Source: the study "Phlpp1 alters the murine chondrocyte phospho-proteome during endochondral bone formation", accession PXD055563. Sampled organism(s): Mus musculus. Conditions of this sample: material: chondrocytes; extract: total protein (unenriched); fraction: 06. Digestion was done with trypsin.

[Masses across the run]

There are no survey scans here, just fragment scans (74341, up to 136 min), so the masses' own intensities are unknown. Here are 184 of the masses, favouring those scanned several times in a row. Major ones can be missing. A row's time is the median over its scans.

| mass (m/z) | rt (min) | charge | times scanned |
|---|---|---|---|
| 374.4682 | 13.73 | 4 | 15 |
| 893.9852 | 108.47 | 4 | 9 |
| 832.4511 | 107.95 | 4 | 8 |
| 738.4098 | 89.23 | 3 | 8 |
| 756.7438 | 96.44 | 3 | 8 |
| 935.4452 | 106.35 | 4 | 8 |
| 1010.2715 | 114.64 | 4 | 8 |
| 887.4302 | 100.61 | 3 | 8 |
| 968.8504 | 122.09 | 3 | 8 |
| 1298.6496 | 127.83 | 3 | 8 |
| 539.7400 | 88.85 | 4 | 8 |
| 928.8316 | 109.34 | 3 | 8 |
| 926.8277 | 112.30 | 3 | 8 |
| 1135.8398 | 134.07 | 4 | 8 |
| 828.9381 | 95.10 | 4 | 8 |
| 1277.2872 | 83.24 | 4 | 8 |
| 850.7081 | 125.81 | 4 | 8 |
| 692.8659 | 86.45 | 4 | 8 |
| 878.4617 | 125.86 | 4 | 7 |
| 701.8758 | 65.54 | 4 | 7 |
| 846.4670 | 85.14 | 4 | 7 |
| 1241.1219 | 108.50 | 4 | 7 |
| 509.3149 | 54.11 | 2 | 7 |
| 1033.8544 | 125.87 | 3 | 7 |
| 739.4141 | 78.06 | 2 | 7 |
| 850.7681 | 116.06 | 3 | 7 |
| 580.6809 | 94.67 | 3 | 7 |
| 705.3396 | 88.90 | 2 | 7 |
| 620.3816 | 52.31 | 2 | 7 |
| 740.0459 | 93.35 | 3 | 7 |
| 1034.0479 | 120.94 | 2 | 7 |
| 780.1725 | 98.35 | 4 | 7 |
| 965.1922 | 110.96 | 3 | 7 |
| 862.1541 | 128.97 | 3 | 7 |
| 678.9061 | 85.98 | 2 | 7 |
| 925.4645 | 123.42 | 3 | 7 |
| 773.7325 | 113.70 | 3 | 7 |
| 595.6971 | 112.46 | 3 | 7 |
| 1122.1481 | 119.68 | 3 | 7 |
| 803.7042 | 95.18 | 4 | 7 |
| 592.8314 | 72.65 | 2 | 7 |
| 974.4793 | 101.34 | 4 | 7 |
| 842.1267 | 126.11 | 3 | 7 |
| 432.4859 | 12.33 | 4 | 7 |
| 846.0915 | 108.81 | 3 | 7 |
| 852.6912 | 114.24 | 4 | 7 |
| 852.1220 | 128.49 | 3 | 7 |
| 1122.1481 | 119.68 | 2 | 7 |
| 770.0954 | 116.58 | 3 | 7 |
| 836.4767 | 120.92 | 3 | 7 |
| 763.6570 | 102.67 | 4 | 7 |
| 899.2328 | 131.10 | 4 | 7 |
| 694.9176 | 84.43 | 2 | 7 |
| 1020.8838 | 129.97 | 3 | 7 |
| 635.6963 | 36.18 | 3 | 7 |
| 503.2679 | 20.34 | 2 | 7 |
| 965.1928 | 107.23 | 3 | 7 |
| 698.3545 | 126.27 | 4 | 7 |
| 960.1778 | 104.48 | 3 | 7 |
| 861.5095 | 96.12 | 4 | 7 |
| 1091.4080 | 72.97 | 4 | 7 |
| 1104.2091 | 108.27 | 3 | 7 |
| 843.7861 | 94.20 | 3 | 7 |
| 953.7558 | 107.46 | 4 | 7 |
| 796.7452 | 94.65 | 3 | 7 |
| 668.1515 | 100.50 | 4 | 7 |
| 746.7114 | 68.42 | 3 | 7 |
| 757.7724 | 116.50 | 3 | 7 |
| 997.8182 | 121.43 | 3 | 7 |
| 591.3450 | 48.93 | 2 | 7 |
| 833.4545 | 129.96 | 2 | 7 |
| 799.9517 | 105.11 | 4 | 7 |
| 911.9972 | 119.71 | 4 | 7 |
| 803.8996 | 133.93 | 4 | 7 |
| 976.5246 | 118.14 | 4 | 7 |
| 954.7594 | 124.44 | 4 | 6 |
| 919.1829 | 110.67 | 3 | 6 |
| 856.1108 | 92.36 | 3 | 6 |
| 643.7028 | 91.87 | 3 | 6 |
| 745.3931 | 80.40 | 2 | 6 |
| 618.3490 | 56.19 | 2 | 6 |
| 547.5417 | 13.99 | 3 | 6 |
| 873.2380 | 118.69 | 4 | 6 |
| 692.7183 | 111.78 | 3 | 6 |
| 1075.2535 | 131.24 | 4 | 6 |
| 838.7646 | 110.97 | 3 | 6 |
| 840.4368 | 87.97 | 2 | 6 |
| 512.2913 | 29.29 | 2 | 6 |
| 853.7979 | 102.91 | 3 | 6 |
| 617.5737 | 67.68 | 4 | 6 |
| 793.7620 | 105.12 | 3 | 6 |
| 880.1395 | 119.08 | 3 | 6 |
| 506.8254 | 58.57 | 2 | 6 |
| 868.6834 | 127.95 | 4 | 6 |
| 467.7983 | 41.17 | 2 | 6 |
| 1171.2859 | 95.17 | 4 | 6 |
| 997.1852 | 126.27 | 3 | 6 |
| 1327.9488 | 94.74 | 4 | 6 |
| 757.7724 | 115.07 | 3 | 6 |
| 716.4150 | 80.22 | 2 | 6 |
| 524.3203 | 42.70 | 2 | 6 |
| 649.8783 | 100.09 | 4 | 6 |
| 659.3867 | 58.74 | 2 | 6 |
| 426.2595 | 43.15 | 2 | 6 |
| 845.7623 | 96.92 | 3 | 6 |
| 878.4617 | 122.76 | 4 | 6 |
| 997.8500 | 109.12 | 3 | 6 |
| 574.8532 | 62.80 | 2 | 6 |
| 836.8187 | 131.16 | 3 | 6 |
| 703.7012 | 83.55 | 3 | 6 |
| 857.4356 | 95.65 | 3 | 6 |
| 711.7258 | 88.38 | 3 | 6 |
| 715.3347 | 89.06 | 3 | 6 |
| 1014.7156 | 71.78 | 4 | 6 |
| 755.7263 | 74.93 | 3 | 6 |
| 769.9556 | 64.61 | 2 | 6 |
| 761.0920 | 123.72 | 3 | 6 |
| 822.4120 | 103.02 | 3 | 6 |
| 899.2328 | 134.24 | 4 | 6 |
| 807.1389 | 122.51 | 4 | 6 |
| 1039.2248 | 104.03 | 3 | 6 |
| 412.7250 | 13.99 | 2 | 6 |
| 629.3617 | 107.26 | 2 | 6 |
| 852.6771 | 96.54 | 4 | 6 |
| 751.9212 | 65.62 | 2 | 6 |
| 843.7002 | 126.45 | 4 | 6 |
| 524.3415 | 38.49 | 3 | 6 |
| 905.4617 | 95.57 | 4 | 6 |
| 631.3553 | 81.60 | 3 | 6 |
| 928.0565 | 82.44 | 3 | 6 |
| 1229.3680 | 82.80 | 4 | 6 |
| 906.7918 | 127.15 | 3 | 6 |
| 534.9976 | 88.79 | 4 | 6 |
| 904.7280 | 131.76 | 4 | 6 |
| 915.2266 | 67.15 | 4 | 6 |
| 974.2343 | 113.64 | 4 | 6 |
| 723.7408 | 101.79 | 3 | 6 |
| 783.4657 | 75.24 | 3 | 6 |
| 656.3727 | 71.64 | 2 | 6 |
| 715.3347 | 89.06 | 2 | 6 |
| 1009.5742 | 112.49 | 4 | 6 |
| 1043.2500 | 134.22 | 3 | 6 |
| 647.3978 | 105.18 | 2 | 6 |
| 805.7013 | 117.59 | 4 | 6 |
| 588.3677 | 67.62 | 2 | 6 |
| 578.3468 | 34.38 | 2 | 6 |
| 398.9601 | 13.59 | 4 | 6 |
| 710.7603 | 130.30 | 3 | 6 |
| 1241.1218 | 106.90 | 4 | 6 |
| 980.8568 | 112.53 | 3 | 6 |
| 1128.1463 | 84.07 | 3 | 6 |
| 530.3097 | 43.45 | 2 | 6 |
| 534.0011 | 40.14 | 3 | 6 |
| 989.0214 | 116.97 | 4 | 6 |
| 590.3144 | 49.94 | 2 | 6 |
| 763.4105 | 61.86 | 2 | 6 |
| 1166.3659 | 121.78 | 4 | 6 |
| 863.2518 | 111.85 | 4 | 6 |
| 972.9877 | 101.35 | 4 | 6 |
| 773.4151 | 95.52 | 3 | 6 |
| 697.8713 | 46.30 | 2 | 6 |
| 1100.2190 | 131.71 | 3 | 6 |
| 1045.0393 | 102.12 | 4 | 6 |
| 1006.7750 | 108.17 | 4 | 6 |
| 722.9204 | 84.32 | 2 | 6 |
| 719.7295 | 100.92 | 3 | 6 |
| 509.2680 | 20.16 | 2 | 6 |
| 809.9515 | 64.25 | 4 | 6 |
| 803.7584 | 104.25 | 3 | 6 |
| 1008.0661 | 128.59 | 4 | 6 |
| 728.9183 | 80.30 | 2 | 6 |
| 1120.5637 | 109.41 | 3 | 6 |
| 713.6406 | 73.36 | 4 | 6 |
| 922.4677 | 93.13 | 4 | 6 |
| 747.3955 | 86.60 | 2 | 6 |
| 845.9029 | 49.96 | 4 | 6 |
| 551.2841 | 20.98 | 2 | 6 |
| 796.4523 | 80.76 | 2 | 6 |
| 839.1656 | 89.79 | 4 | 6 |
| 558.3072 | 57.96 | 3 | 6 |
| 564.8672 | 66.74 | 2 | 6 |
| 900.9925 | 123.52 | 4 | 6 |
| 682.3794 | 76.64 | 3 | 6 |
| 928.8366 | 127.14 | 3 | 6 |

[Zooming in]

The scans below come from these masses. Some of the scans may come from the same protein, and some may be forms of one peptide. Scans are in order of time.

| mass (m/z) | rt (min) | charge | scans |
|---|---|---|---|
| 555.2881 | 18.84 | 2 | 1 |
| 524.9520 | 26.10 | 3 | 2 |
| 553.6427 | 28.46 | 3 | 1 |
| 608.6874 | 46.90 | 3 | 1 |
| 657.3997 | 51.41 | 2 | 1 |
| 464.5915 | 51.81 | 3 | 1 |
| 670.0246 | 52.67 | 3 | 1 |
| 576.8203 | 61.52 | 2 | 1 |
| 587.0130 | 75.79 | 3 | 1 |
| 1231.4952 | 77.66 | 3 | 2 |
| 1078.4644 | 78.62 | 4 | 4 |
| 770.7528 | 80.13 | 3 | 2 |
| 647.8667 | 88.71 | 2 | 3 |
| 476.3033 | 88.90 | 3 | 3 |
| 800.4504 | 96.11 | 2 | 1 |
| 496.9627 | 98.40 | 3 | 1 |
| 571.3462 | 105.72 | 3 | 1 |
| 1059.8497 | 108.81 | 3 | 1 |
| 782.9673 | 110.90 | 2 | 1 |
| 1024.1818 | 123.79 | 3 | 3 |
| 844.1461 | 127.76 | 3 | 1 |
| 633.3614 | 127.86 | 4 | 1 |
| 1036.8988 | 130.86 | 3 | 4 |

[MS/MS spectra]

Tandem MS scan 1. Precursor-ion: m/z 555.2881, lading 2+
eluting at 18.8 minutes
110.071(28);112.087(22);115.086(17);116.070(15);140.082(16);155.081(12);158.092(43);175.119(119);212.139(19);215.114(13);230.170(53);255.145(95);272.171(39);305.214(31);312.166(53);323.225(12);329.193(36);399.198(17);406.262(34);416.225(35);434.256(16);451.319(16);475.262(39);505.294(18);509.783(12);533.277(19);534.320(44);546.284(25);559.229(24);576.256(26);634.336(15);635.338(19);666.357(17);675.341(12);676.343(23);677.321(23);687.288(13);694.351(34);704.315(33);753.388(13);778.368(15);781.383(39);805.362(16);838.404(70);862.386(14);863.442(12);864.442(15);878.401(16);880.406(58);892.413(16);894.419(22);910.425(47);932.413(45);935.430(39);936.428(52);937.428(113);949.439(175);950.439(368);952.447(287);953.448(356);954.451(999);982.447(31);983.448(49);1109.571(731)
Possible sequences:
* (tmtpro)-TQC(cam)SGPR | high, 99%
Protein: Dipeptidyl peptidase 9 (Dpp9, Q8BVG4)
Peak assignments:
mz,ion
112.087,R-NH3 immonium
158.092,y1-NH3
175.119,y1
255.145,y2-NH3
272.171,y2
305.214,cleaved tag
312.166,y3-NH3
329.193,y3
399.198,y4-NH3
406.262,b1
416.225,y4
534.320,b2
546.284,prec-H2O(2+)
559.229,y5-NH3
576.256,y5
666.357,a3
676.343,b3-H2O
677.321,b3-NH3
687.288,y6-NH3
694.351,b3
704.315,y6
753.388,a4
781.383,b4
838.404,b5
1109.571,prec

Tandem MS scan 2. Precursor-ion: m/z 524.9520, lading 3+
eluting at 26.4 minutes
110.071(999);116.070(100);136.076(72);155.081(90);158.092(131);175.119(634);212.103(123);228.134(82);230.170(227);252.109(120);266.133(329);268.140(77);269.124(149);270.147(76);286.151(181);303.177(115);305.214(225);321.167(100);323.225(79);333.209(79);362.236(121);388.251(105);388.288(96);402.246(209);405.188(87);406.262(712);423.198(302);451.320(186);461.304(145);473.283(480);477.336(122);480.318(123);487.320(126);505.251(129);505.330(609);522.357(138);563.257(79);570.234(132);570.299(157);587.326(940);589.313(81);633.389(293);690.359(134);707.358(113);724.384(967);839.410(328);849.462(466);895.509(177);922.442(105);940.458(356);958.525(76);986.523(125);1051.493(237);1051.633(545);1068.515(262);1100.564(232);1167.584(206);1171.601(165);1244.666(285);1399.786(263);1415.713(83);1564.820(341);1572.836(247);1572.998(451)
Possible sequences:
* (tmtpro)-TVQTDHNAVQR | high, 99%
Protein: AP-1 complex subunit gamma-1 (Ap1g1, P22892)
Peak assignments:
mz,ion
110.071,H immonium
158.092,y1-NH3
175.119,y1
228.134,internal-VQ
252.109,internal-HN
286.151,y2-NH3
303.177,y2
305.214,cleaved tag
402.246,y3
406.262,b1
473.283,y4
477.336,a2
487.320,b2-H2O
505.330,b2
570.299,y5-NH3
587.326,y5
633.389,b3
707.358,y6-NH3
724.384,y6
839.410,y7
849.462,b5
922.442,y8-H2O
940.458,y8
958.525,a6
986.523,b6
1051.493,y9-NH3
1068.515,y9
1100.564,b7
1167.584,y10
1171.601,b8
1572.836,prec

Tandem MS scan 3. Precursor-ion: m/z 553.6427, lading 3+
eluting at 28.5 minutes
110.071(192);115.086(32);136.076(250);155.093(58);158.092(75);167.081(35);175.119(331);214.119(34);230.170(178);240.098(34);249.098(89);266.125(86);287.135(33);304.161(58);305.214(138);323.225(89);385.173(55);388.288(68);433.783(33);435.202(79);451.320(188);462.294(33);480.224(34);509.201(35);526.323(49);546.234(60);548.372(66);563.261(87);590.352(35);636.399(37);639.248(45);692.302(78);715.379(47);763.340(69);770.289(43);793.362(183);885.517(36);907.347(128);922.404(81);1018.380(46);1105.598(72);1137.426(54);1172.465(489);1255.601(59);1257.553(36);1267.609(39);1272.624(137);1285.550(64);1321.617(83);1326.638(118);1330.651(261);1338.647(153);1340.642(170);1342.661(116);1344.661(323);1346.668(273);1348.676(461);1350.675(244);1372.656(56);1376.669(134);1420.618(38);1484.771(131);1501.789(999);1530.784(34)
Possible sequences:
* (tmtpro)-K(tmtpro)EGQQSSMR | fairly high, 90%
Protein: Aryl hydrocarbon receptor nuclear translocator 2 (Arnt2, Q61324) (or a close relative)
Peak assignments:
mz,ion
158.092,y1-NH3
175.119,y1
305.214,cleaved tag
433.783,b2(2+)
462.294,b3(2+)
480.224,y4
526.323,b4(2+)
590.352,b5(2+)
793.362,y7
922.404,y8

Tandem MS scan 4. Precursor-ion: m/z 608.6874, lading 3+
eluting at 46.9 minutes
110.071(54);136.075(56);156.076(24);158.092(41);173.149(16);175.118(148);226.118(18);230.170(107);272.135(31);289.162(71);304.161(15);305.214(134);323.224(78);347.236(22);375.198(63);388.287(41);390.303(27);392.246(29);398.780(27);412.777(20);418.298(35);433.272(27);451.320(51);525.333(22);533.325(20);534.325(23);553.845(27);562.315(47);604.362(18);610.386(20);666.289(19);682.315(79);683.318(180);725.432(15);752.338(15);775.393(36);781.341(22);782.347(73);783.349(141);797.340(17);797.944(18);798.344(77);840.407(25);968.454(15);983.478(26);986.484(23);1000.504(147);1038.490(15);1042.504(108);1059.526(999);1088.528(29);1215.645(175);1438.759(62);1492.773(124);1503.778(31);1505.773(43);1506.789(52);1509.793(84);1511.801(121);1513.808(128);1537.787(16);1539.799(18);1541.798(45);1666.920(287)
Possible sequences:
* (tmtpro)-SK(tmtpro)PQGLTEAER | fairly high, 90%
Protein: Nuclear factor NF-kappa-B p100 subunit (Nfkb2, Q9WTK5)
Peak assignments:
mz,ion
158.092,y1-NH3
175.118,y1
304.161,y2
305.214,cleaved tag
375.198,y3
392.246,b1
412.777,b2(2+)
525.333,b4(2+)
553.845,b5(2+)
610.386,b6(2+)
725.432,b8(2+)
775.393,y7
983.478,y9-NH3
1000.504,y9

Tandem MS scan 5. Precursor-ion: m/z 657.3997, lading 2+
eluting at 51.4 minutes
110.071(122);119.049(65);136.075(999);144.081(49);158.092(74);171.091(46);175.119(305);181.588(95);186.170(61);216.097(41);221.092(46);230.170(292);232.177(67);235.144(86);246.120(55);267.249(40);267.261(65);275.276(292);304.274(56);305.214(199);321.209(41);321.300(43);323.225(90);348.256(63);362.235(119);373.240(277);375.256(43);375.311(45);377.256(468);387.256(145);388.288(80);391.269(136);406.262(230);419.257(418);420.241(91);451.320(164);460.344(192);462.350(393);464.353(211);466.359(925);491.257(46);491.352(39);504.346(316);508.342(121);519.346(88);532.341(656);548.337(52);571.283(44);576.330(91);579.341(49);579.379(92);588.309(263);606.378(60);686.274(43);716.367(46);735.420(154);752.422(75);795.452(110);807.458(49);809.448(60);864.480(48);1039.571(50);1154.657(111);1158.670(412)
Possible sequences:
* (tmtpro)-TLSEAGK(tmtpro) | fairly high, 90%
Protein: Plastin-3 (Pls3, Q99K51)
Peak assignments:
mz,ion
305.214,cleaved tag
406.262,b1
451.320,y1
491.352,a2
508.342,y2
519.346,b2
579.379,y3
606.378,b3
735.420,b4
795.452,y5

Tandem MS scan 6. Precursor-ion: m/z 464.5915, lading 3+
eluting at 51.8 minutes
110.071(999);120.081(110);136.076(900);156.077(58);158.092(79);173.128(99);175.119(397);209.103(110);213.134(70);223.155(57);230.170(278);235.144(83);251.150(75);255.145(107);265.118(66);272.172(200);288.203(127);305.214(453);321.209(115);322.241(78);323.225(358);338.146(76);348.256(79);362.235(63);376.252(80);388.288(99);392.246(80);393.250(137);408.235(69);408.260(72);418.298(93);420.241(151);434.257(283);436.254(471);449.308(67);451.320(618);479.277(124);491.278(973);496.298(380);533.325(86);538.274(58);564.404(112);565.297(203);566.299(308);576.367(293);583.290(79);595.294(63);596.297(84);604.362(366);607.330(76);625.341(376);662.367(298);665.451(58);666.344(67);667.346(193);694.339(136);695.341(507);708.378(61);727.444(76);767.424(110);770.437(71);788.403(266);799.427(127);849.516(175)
Possible sequences:
* (tmtpro)-EGIYEAHIR | high, 99%
Protein: H(+)/Cl(-) exchange transporter 3 (Clcn3, P51791)
Peak assignments:
mz,ion
110.071,H immonium
136.076,Y immonium
158.092,y1-NH3
175.119,y1
209.103,internal-AH
213.134,y3(2+)
223.155,internal-HI-CO
251.150,internal-HI
288.203,y2
305.214,cleaved tag
338.146,internal-EAH
408.235,y3-NH3
434.257,b1
479.277,y4-NH3
491.278,b2
496.298,y4
576.367,a3
604.362,b3
607.330,y5-H2O
625.341,y5
767.424,b4
788.403,y6

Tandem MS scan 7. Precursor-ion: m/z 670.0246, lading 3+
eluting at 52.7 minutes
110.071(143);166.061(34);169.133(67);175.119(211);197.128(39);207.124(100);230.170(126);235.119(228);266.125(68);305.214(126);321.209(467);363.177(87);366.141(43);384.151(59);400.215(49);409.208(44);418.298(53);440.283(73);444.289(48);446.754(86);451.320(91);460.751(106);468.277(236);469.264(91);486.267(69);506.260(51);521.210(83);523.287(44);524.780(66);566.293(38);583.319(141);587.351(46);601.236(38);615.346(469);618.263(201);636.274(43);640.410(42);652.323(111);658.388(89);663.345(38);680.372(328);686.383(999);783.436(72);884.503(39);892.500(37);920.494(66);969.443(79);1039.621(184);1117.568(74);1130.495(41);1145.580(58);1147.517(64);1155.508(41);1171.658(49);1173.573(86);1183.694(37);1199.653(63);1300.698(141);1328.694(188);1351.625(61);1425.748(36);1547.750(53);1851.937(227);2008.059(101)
Possible sequences:
* (tmtpro)-RPVPVADC(cam)EPPPVDR | high, 99%
Protein: GRB2-associated-binding protein 1 (Gab1, Q9QYY0)
Peak assignments:
mz,ion
175.119,y1
305.214,cleaved tag
409.208,internal-PPVD
486.267,y4
506.260,internal-PPPVD
566.293,y5-NH3
583.319,y5
640.410,b3-NH3
663.345,y6-NH3
680.372,y6
969.443,y8
1039.621,b7
1155.508,y10
1171.658,a8
1199.653,b8
1300.698,a9
1328.694,b9
1351.625,y12
1425.748,b10
1547.750,y14
2008.059,prec

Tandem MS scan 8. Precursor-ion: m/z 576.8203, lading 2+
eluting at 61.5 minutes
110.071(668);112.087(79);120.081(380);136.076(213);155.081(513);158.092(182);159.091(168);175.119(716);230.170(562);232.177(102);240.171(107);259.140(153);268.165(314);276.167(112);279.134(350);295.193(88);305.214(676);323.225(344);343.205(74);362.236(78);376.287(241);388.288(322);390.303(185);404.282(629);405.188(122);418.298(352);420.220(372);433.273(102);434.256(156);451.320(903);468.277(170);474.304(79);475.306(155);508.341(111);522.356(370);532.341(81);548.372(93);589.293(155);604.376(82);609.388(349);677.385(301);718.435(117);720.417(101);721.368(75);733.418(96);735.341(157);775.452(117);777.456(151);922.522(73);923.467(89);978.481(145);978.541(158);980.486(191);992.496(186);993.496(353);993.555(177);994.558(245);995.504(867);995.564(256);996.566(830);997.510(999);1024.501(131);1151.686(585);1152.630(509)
Possible sequences:
* (tmtpro)-IWEGSTR | fairly high, 90%
Protein: Protein kinase C delta type (Prkcd, P28867)
Peak assignments:
mz,ion
112.087,R-NH3 immonium
158.092,y1-NH3
159.091,W immonium
175.119,y1
259.140,y2-NH3
276.167,y2
305.214,cleaved tag
390.303,a1
418.298,b1
420.220,y4
604.376,b2
733.418,b3
735.341,y6
1152.630,prec

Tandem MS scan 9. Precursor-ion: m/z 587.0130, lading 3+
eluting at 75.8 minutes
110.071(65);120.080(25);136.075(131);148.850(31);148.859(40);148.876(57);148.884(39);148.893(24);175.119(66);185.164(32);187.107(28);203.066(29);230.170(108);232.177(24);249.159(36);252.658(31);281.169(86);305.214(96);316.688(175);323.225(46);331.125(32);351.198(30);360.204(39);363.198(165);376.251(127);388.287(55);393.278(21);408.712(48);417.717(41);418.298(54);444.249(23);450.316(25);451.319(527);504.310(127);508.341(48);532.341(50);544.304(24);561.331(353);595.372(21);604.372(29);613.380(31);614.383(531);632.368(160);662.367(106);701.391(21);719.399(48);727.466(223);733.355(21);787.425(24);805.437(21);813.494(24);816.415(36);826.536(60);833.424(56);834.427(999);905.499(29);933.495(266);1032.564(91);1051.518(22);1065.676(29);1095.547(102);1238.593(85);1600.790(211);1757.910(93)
Possible sequences:
* (tmtpro)-AQGASDVVLYK(tmtpro) | high, 99%
Protein: Phenylalanine--tRNA ligase beta subunit (Farsb, Q9WUA2)
Peak assignments:
mz,ion
136.075,Y immonium
203.066,internal-SD
305.214,cleaved tag
331.125,internal-GASD
376.251,b1
451.319,y1
504.310,b2
544.304,b3-NH3
561.331,b3
604.372,a4
614.383,y2
632.368,b4
701.391,b5-H2O
719.399,b5
727.466,y3
816.415,b6-H2O
826.536,y4
834.427,b6
905.499,a7
933.495,b7
1032.564,b8

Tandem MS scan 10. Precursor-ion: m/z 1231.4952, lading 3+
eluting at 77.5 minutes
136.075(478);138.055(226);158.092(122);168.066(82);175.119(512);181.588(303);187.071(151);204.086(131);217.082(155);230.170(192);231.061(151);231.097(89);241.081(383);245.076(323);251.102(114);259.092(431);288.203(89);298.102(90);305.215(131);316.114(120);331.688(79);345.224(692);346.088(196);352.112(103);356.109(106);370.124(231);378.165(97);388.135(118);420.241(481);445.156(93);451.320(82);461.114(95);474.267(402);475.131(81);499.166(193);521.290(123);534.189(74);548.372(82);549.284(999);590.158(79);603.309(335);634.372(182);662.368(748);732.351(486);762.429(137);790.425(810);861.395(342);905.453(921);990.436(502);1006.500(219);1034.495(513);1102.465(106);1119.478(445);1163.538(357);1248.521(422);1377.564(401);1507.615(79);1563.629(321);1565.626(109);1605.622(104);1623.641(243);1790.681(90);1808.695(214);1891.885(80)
Possible sequences:
* (tmtpro)-DEIQDEEDDDDYVDEGEEEEEEEEEGLR | high, 99%
Protein: Acidic leucine-rich nuclear phosphoprotein 32 family member E (Anp32e, P97822)
Peak assignments:
mz,ion
136.075,Y immonium
158.092,y1-NH3
175.119,y1
187.071,internal-EG
217.082,internal-DE-CO
231.061,internal-DD
231.097,internal-EE-CO
241.081,internal-EE-H2O
245.076,internal-DE
259.092,internal-EE
288.203,y2
298.102,internal-EGE-H2O
305.215,cleaved tag
316.114,internal-EGE
345.224,y3
346.088,internal-DDD
370.124,internal-EEE-H2O
378.165,internal-DYV
388.135,internal-EEE
420.241,b1
445.156,internal-EGEE
461.114,internal-DDDD
474.267,y4
475.131,internal-EDDD
521.290,a2
549.284,b2
603.309,y5
634.372,a3
662.368,b3
732.351,y6
762.429,a4
790.425,b4
861.395,y7
905.453,b5
990.436,y8
1006.500,a6
1034.495,b6
1119.478,y9
1163.538,b7
1248.521,y10
1377.564,y11
1563.629,y13
1605.622,b11-H2O
1623.641,b11
1790.681,y15-NH3

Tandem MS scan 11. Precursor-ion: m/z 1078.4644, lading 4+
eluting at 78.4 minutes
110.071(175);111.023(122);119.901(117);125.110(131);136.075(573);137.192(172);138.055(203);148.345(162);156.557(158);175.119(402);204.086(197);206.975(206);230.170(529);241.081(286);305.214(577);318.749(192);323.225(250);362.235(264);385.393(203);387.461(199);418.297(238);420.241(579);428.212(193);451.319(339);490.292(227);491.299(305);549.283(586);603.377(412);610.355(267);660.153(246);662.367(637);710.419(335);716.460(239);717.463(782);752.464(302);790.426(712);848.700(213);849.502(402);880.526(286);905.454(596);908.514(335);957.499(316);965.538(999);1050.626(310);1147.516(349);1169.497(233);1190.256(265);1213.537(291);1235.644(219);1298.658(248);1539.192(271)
Relative to scan 10, the neutral mass is about 618.36 Da heavier. Recurring here: scan 10's b1, b2, b3, b4 and b5.
Possible sequences:
* (tmtpro)-DEIQDEEDDDDYVDEGEEEEEEEEEGLRGEK(tmtpro) | low, 60%
Protein: Acidic leucine-rich nuclear phosphoprotein 32 family member E (Anp32e, P97822), if the peptide is right
Peak assignments:
mz,ion
136.075,Y immonium
305.214,cleaved tag
420.241,b1
451.319,y1
549.283,b2
662.367,b3
790.426,b4
905.454,b5
1147.516,y17-NH3(2+)
1213.537,y18(2+)

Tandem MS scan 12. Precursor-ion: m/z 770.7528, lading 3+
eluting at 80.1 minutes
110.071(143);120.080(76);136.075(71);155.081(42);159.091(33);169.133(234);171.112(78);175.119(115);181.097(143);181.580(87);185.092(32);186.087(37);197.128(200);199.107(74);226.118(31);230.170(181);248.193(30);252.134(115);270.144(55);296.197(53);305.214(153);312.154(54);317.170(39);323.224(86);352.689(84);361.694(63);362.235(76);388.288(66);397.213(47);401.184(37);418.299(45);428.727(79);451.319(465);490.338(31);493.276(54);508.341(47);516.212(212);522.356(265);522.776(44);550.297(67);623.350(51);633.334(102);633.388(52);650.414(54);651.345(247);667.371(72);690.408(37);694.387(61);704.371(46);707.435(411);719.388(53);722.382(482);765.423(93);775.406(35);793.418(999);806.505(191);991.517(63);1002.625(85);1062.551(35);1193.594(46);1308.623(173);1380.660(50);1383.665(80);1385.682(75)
Possible sequences:
* (tmtpro)-GMGTAAPTAMDPVVGQAK(tmtpro) | high, 99%
Protein: Nonsense-mediated mRNA decay factor SMG9 (Smg9, Q9DB90)
Peak assignments:
mz,ion
169.133,internal-PV-CO
171.112,internal-PT-CO
181.097,internal-PT-H2O
186.087,internal-GQ
197.128,internal-PV
199.107,internal-PT
252.134,internal-APT-H2O
270.144,internal-APT
296.197,internal-PVV
305.214,cleaved tag
312.154,internal-DPV
362.235,b1
401.184,internal-PTAM
451.319,y1
493.276,b2
516.212,internal-PTAMD
522.356,y2
550.297,b3
623.350,a4
633.334,b4-H2O
633.388,y3-NH3
650.414,y3
651.345,b4
690.408,y4-NH3
694.387,a5
704.371,b5-H2O
707.435,y4
722.382,b5
765.423,a6
775.406,b6-H2O
793.418,b6
806.505,y5
991.517,b8
1002.625,y7
1062.551,b9
1193.594,b10
1308.623,b11

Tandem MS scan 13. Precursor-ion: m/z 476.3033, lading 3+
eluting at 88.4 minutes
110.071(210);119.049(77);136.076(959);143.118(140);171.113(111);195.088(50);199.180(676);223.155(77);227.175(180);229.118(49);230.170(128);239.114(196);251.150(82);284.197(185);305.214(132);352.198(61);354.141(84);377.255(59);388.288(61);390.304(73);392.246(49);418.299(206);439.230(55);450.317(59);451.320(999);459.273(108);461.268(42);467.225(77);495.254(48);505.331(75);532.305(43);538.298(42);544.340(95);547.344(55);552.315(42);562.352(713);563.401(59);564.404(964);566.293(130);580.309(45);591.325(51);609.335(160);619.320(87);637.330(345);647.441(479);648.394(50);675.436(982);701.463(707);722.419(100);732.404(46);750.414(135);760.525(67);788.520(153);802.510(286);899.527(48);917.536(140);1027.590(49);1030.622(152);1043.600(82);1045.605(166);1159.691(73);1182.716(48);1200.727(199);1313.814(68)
Possible sequences:
* ILGLLDTHLK(tmtpro) | high, 99%
Protein: Elongation factor 1-gamma (Eef1g, Q9D8N0)
Peak assignments:
mz,ion
110.071,H immonium
143.118,internal-LG-CO
171.113,internal-LG
199.180,a2
223.155,internal-HL-CO
227.175,b2
229.118,internal-LD
239.114,internal-TH
251.150,internal-HL
284.197,b3
305.214,cleaved tag
352.198,internal-THL
354.141,internal-DTH
451.320,y1
459.273,y5(2+)
467.225,internal-LDTH
564.404,y2
701.463,y3
802.510,y4
899.527,y5-H2O
917.536,y5
1030.622,y6
1182.716,y8-H2O
1200.727,y8
1313.814,y9

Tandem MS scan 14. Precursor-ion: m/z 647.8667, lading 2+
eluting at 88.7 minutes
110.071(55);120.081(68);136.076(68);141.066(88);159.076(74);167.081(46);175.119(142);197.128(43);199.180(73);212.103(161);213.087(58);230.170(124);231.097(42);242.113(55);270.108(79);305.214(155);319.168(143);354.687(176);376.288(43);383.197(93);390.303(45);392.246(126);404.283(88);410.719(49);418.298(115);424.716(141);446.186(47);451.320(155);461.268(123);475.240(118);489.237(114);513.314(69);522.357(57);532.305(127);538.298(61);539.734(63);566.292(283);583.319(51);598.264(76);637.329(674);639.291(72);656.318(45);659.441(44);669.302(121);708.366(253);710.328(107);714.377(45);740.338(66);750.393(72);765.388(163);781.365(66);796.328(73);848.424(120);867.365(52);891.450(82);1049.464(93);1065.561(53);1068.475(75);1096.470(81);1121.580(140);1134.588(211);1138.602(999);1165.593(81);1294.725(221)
Possible sequences:
* (tmtpro)-VWC(cam)VASLR | fairly high, 90%
Protein: Coatomer subunit beta' (Copb2, O55029)
Peak assignments:
mz,ion
175.119,y1
305.214,cleaved tag
376.288,a1
404.283,b1
750.393,b3
891.450,y7
1294.725,prec

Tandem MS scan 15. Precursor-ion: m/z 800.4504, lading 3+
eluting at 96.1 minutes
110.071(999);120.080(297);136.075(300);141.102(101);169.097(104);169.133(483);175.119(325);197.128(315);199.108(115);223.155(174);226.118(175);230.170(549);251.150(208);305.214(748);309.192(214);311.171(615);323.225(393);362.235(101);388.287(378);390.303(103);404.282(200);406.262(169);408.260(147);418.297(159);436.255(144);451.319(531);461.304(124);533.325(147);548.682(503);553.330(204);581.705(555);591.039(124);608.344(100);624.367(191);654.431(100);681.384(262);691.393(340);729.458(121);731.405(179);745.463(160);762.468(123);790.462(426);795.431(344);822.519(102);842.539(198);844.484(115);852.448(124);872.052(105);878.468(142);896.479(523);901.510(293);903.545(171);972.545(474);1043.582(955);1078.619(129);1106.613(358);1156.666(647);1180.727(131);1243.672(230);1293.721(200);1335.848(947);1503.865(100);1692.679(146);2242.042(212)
Possible sequences:
* (tmtpro)-TFAGNTPLHLAAGLGSPTLTR | high, 99%
Protein: Nuclear factor NF-kappa-B p100 subunit (Nfkb2, Q9WTK5)
Peak assignments:
mz,ion
110.071,H immonium
120.080,F immonium
175.119,y1
305.214,cleaved tag
406.262,b1
553.330,b2
624.367,b3
681.384,b4
731.405,y7
795.431,b5
844.484,y8
878.468,b6-H2O
896.479,b6
901.510,y9
972.545,y10
1043.582,y11
1078.619,a8
1106.613,b8
1156.666,y12
1243.672,b9
1293.721,y13
1503.865,y15

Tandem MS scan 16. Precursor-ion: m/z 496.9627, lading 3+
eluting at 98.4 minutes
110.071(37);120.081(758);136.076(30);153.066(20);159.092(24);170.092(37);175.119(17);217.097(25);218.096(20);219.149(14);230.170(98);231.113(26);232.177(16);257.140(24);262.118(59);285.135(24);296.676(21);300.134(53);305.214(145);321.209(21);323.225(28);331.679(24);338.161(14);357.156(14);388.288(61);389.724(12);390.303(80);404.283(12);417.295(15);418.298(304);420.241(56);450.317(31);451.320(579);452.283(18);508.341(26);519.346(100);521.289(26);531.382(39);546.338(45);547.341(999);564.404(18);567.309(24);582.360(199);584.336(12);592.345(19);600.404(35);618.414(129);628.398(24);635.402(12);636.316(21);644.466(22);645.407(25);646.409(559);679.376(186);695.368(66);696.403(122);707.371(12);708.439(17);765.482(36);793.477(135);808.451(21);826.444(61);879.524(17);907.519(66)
Possible sequences:
* (tmtpro)-LEVFNMK(tmtpro) | high, 99%
Protein: Golgi reassembly-stacking protein 1 (Gorasp1, Q91X51)
Peak assignments:
mz,ion
120.081,F immonium
262.118,internal-FN
305.214,cleaved tag
390.303,a1
418.298,b1
451.320,y1
519.346,a2
547.341,b2
582.360,y2
618.414,a3
628.398,b3-H2O
646.409,b3
679.376,y3-NH3
696.403,y3
765.482,a4
793.477,b4
826.444,y4-NH3
879.524,a5
907.519,b5

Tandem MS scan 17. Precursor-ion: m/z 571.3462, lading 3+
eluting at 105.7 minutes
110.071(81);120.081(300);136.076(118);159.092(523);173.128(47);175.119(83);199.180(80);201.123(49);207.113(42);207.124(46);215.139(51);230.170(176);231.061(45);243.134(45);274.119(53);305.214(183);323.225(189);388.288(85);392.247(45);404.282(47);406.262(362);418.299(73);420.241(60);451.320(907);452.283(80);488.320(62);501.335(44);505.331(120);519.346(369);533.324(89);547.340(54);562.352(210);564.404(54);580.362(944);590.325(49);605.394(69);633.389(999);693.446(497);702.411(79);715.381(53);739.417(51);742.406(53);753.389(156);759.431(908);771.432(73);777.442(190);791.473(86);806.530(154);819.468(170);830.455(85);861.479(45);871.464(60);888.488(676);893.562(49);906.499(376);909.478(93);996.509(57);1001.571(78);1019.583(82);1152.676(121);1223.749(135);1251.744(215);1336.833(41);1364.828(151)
Possible sequences:
* (tmtpro)-TINWSLLEK(tmtpro) | high, 99%
Protein: Protein kinase C delta type (Prkcd, P28867)
Peak assignments:
mz,ion
159.092,W immonium
173.128,internal-SL-CO
201.123,internal-SL
215.139,internal-LE-CO
243.134,internal-LE
274.119,internal-WS
305.214,cleaved tag
406.262,b1
451.320,y1
501.335,b2-H2O
519.346,b2
562.352,y2-H2O
580.362,y2
605.394,a3
633.389,b3
693.446,y3
791.473,a4
806.530,y4
819.468,b4
888.488,b5-H2O
893.562,y5
906.499,b5
1001.571,b6-H2O
1019.583,b6

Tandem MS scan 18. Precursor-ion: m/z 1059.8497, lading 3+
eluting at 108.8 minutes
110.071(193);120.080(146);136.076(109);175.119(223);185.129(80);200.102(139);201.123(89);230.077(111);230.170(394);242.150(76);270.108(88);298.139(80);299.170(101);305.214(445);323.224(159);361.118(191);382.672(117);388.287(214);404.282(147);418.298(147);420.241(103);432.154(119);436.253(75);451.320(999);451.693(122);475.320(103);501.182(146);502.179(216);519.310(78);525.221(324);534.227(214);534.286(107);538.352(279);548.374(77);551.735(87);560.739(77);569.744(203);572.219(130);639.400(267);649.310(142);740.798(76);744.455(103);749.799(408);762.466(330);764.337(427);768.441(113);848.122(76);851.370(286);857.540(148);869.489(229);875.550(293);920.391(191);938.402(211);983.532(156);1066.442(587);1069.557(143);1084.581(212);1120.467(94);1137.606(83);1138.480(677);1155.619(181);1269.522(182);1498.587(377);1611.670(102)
Possible sequences:
* (tmtpro)-NDDDSSEAMNDILAQVATNTETSK(tmtpro) | high, 99%
Protein: AP-1 complex subunit gamma-1 (Ap1g1, P22892)
Peak assignments:
mz,ion
185.129,internal-LA
200.102,internal-AQ
230.077,internal-ND
299.170,internal-AQV
305.214,cleaved tag
361.118,internal-MND
432.154,internal-AMND
451.320,y1
534.286,b2
538.352,y2
639.400,y3
649.310,b3
764.337,b4
768.441,y4
851.370,b5
869.489,y5
920.391,b6-H2O
938.402,b6
983.532,y6
1084.581,y7
1120.467,b8-H2O
1137.606,y8-H2O
1138.480,b8
1155.619,y8
1269.522,b9
1498.587,b11
1611.670,b12

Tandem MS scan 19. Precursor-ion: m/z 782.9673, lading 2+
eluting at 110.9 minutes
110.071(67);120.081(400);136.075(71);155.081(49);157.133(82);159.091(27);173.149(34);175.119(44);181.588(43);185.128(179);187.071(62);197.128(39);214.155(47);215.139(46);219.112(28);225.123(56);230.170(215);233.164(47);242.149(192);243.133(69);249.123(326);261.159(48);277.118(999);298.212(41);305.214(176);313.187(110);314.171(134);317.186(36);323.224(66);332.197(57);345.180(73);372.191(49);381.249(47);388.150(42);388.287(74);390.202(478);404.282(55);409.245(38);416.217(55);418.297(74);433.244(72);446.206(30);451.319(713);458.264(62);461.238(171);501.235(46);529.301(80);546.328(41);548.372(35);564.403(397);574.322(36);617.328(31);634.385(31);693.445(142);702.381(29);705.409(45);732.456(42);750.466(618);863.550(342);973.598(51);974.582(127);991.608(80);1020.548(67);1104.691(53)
Possible sequences:
* FELALQLGELK(tmtpro) | high, 99%
Protein: Coatomer subunit beta' (Copb2, O55029)
Peak assignments:
mz,ion
120.081,F immonium
157.133,internal-LA-CO
185.128,internal-LA
187.071,internal-GE
214.155,internal-LQ-CO
215.139,internal-EL-CO
225.123,internal-EL-H2O
242.149,internal-LQ
243.133,internal-EL
249.123,a2
277.118,b2
298.212,internal-LAL
305.214,cleaved tag
313.187,internal-ALQ
314.171,internal-ELA
372.191,b3-H2O
390.202,b3
433.244,a4
451.319,y1
461.238,b4
546.328,a5
564.403,y2
574.322,b5
693.445,y3
702.381,b6
732.456,y4-H2O
750.466,y4
863.550,y5
973.598,y6-H2O
974.582,y6-NH3
991.608,y6
1104.691,y7

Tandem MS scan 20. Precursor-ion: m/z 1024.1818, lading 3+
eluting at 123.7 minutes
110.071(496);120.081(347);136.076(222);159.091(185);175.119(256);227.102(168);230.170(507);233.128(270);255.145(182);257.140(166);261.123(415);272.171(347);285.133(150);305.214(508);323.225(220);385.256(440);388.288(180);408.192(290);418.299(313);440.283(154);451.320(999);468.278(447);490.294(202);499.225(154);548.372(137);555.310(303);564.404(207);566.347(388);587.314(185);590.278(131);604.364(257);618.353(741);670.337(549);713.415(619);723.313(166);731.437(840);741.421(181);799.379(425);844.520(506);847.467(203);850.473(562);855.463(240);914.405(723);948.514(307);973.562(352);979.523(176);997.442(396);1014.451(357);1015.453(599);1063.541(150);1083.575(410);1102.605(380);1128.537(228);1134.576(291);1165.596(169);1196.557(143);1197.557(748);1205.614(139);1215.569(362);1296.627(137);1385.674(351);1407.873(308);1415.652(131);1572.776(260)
Possible sequences:
* (tmtpro)-YSN(deam)EDTLSVALPYFWEHFDK(tmtpro) | high, 99%
Protein: Elongation factor 1-gamma (Eef1g, Q9D8N0)
Peak assignments:
mz,ion
110.071,H immonium
120.081,F immonium
136.076,Y immonium
159.091,W immonium
233.128,internal-PY-CO
257.140,internal-HF-CO
261.123,internal-PY
285.133,internal-HF
305.214,cleaved tag
408.192,internal-PYF
440.283,a1
451.320,y1
468.278,b1
555.310,b2
566.347,y2
670.337,b3
713.415,y3
723.313,internal-PYFWE
799.379,b4
850.473,y4
914.405,b5
979.523,y5
997.442,b6-H2O
1015.453,b6
1128.537,b7
1165.596,y6
1197.557,b8-H2O
1215.569,b8
1296.627,b9-H2O
1385.674,b10
1572.776,y9

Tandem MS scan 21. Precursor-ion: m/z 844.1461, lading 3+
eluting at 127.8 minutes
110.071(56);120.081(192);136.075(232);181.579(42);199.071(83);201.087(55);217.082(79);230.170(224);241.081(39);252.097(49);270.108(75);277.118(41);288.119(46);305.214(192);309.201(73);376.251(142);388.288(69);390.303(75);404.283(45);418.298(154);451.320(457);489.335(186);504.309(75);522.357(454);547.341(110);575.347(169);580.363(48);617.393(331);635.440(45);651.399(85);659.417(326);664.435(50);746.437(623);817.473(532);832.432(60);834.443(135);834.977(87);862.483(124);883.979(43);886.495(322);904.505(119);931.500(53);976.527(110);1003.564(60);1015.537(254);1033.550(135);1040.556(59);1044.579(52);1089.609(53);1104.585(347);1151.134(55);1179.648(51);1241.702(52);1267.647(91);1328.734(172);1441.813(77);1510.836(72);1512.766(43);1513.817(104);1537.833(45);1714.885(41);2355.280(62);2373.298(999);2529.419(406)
Possible sequences:
* (tmtpro)-LELSDNIISGGLEVLAEK(tmtpro), carrying a sodium ion in place of a proton (+21.982 Da) at an undetermined site | fairly high, 90%
Protein: Acidic leucine-rich nuclear phosphoprotein 32 family member E (Anp32e, P97822)
Peak assignments:
mz,ion
305.214,cleaved tag
390.303,a1
418.298,b1
451.320,y1
547.341,b2
580.363,y2
651.399,y3
834.977,y13(2+)
862.483,b5
883.979,y14-NH3(2+)
976.527,b6
1089.609,b7
1241.702,y9
1328.734,y10
1441.813,y11

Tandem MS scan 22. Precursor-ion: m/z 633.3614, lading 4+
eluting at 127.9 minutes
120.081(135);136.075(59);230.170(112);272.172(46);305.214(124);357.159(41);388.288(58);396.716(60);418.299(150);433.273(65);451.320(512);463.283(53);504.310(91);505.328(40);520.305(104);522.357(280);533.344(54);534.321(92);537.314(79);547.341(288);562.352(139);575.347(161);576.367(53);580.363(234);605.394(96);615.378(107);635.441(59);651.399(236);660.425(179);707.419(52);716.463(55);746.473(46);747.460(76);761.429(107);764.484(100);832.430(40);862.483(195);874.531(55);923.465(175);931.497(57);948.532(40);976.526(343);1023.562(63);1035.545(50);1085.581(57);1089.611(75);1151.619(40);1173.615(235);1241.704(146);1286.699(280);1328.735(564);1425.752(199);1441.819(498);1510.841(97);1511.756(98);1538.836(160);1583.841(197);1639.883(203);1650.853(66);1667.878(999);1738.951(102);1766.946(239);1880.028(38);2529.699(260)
Same neutral mass and time as scan 21, whose b5, b6, b7, y2, y3, y9, y10 and y11 are here too. So this is probably the same peptide, though this scan can't settle it alone.
Possible sequences: no confident match

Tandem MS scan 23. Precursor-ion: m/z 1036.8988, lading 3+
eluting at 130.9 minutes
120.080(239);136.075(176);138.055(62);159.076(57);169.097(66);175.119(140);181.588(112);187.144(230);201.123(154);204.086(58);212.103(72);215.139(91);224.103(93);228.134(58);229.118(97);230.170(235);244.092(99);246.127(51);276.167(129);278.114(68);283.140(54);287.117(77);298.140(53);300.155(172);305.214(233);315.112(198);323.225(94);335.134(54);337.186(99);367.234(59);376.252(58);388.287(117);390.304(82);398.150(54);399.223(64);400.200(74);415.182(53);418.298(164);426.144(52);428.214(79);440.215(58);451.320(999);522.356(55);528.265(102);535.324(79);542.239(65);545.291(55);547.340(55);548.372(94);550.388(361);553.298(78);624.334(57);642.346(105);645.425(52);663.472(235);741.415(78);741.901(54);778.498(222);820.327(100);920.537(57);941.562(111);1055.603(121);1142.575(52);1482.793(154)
Possible sequences:
* TISSSLAVVDLIDAIQPGC(cam)INYDLVK(tmtpro) | fairly high, 90%
Protein: Plastin-3 (Pls3, Q99K51)
Peak assignments:
mz,ion
136.075,Y immonium
187.144,a2
215.139,b2
283.140,internal-QPG
300.155,internal-IDA
305.214,cleaved tag
315.112,internal-PGC(cam)
428.214,internal-DAIQ
451.320,y1
542.239,internal-PGC(cam)IN
550.388,y2
642.346,b7-H2O
663.472,y3
741.415,b8-H2O
741.901,y10(2+)
778.498,y4
941.562,y5
1055.603,y6
1482.793,y10

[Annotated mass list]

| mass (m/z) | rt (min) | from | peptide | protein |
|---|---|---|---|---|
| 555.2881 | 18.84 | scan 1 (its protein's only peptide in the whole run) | (tmtpro)-TQC(cam)SGPR | Dpp9 (rests on one peptide) |
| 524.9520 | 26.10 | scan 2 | (tmtpro)-TVQTDHNAVQR | Ap1g1 |
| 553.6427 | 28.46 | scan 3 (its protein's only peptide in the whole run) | (tmtpro)-K(tmtpro)EGQQSSMR | Arnt2 (or a close relative) (rests on one peptide) |
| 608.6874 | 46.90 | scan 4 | (tmtpro)-SK(tmtpro)PQGLTEAER | Nfkb2 |
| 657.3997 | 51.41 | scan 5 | (tmtpro)-TLSEAGK(tmtpro) | Pls3 |
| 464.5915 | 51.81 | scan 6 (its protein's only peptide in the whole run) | (tmtpro)-EGIYEAHIR | Clcn3 (rests on one peptide) |
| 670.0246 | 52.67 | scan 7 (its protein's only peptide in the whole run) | (tmtpro)-RPVPVADC(cam)EPPPVDR | Gab1 (rests on one peptide) |
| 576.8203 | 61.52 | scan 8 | (tmtpro)-IWEGSTR | Prkcd |
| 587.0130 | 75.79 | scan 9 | (tmtpro)-AQGASDVVLYK(tmtpro) | Farsb |
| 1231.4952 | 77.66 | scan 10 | (tmtpro)-DEIQDEEDDDDYVDEGEEEEEEEEEGLR | Anp32e |
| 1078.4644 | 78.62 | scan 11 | (tmtpro)-DEIQDEEDDDDYVDEGEEEEEEEEEGLRGEK(tmtpro) (uncertain) | Anp32e, if the peptide is right |
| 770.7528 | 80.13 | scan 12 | (tmtpro)-GMGTAAPTAMDPVVGQAK(tmtpro) | Smg9 |
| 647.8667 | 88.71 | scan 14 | (tmtpro)-VWC(cam)VASLR | Copb2 |
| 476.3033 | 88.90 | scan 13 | ILGLLDTHLK(tmtpro) | Eef1g |
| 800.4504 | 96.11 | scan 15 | (tmtpro)-TFAGNTPLHLAAGLGSPTLTR | Nfkb2 |
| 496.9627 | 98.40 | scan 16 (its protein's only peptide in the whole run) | (tmtpro)-LEVFNMK(tmtpro) | Gorasp1 (rests on one peptide) |
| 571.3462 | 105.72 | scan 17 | (tmtpro)-TINWSLLEK(tmtpro) | Prkcd |
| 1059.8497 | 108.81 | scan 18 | (tmtpro)-NDDDSSEAMNDILAQVATNTETSK(tmtpro) | Ap1g1 |
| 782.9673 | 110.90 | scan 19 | FELALQLGELK(tmtpro) | Copb2 |
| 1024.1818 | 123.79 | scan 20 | (tmtpro)-YSN(deam)EDTLSVALPYFWEHFDK(tmtpro) | Eef1g |
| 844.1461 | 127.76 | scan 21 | (tmtpro)-LELSDNIISGGLEVLAEK(tmtpro) + a sodium ion in place of a proton (+21.982 Da) (site open) | Anp32e |
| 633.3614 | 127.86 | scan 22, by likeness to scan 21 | (tmtpro)-LELSDNIISGGLEVLAEK(tmtpro) with a sodium ion in place of a proton (+21.982 Da); the site is not settled | Anp32e |
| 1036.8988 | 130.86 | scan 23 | TISSSLAVVDLIDAIQPGC(cam)INYDLVK(tmtpro) | Pls3 |

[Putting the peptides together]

- Scans 2 and 18: 2 peptides of AP-1 complex subunit gamma-1 (Ap1g1, P22892). These scans cover residues 259-282 and 335-345 of its 822 residues.
- Scans 4 and 15: 2 peptides of Nuclear factor NF-kappa-B p100 subunit (Nfkb2, Q9WTK5). These scans cover residues 161-171 and 665-685 of its 899 residues.
- Scans 5 and 23: 2 peptides of Plastin-3 (Pls3, Q99K51). These scans cover residues 531-537 and 548-573 of its 630 residues.
- Scans 8 and 17: 2 peptides of Protein kinase C delta type (Prkcd, P28867). These scans cover residues 335-341 and 603-611 of its 674 residues.
- Scans 10 and 21: 2 peptides of Acidic leucine-rich nuclear phosphoprotein 32 family member E (Anp32e, P97822). These scans cover residues 69-86 and 216-243 of its 260 residues. Scan 11 may belong here too.
- Scans 13 and 20: 2 peptides of Elongation factor 1-gamma (Eef1g, Q9D8N0). These scans cover residues 138-147 and 297-316 of its 437 residues.
- Scans 14 and 19: 2 peptides of Coatomer subunit beta' (Copb2, O55029). These scans cover residues 274-281 and 645-655 of its 905 residues.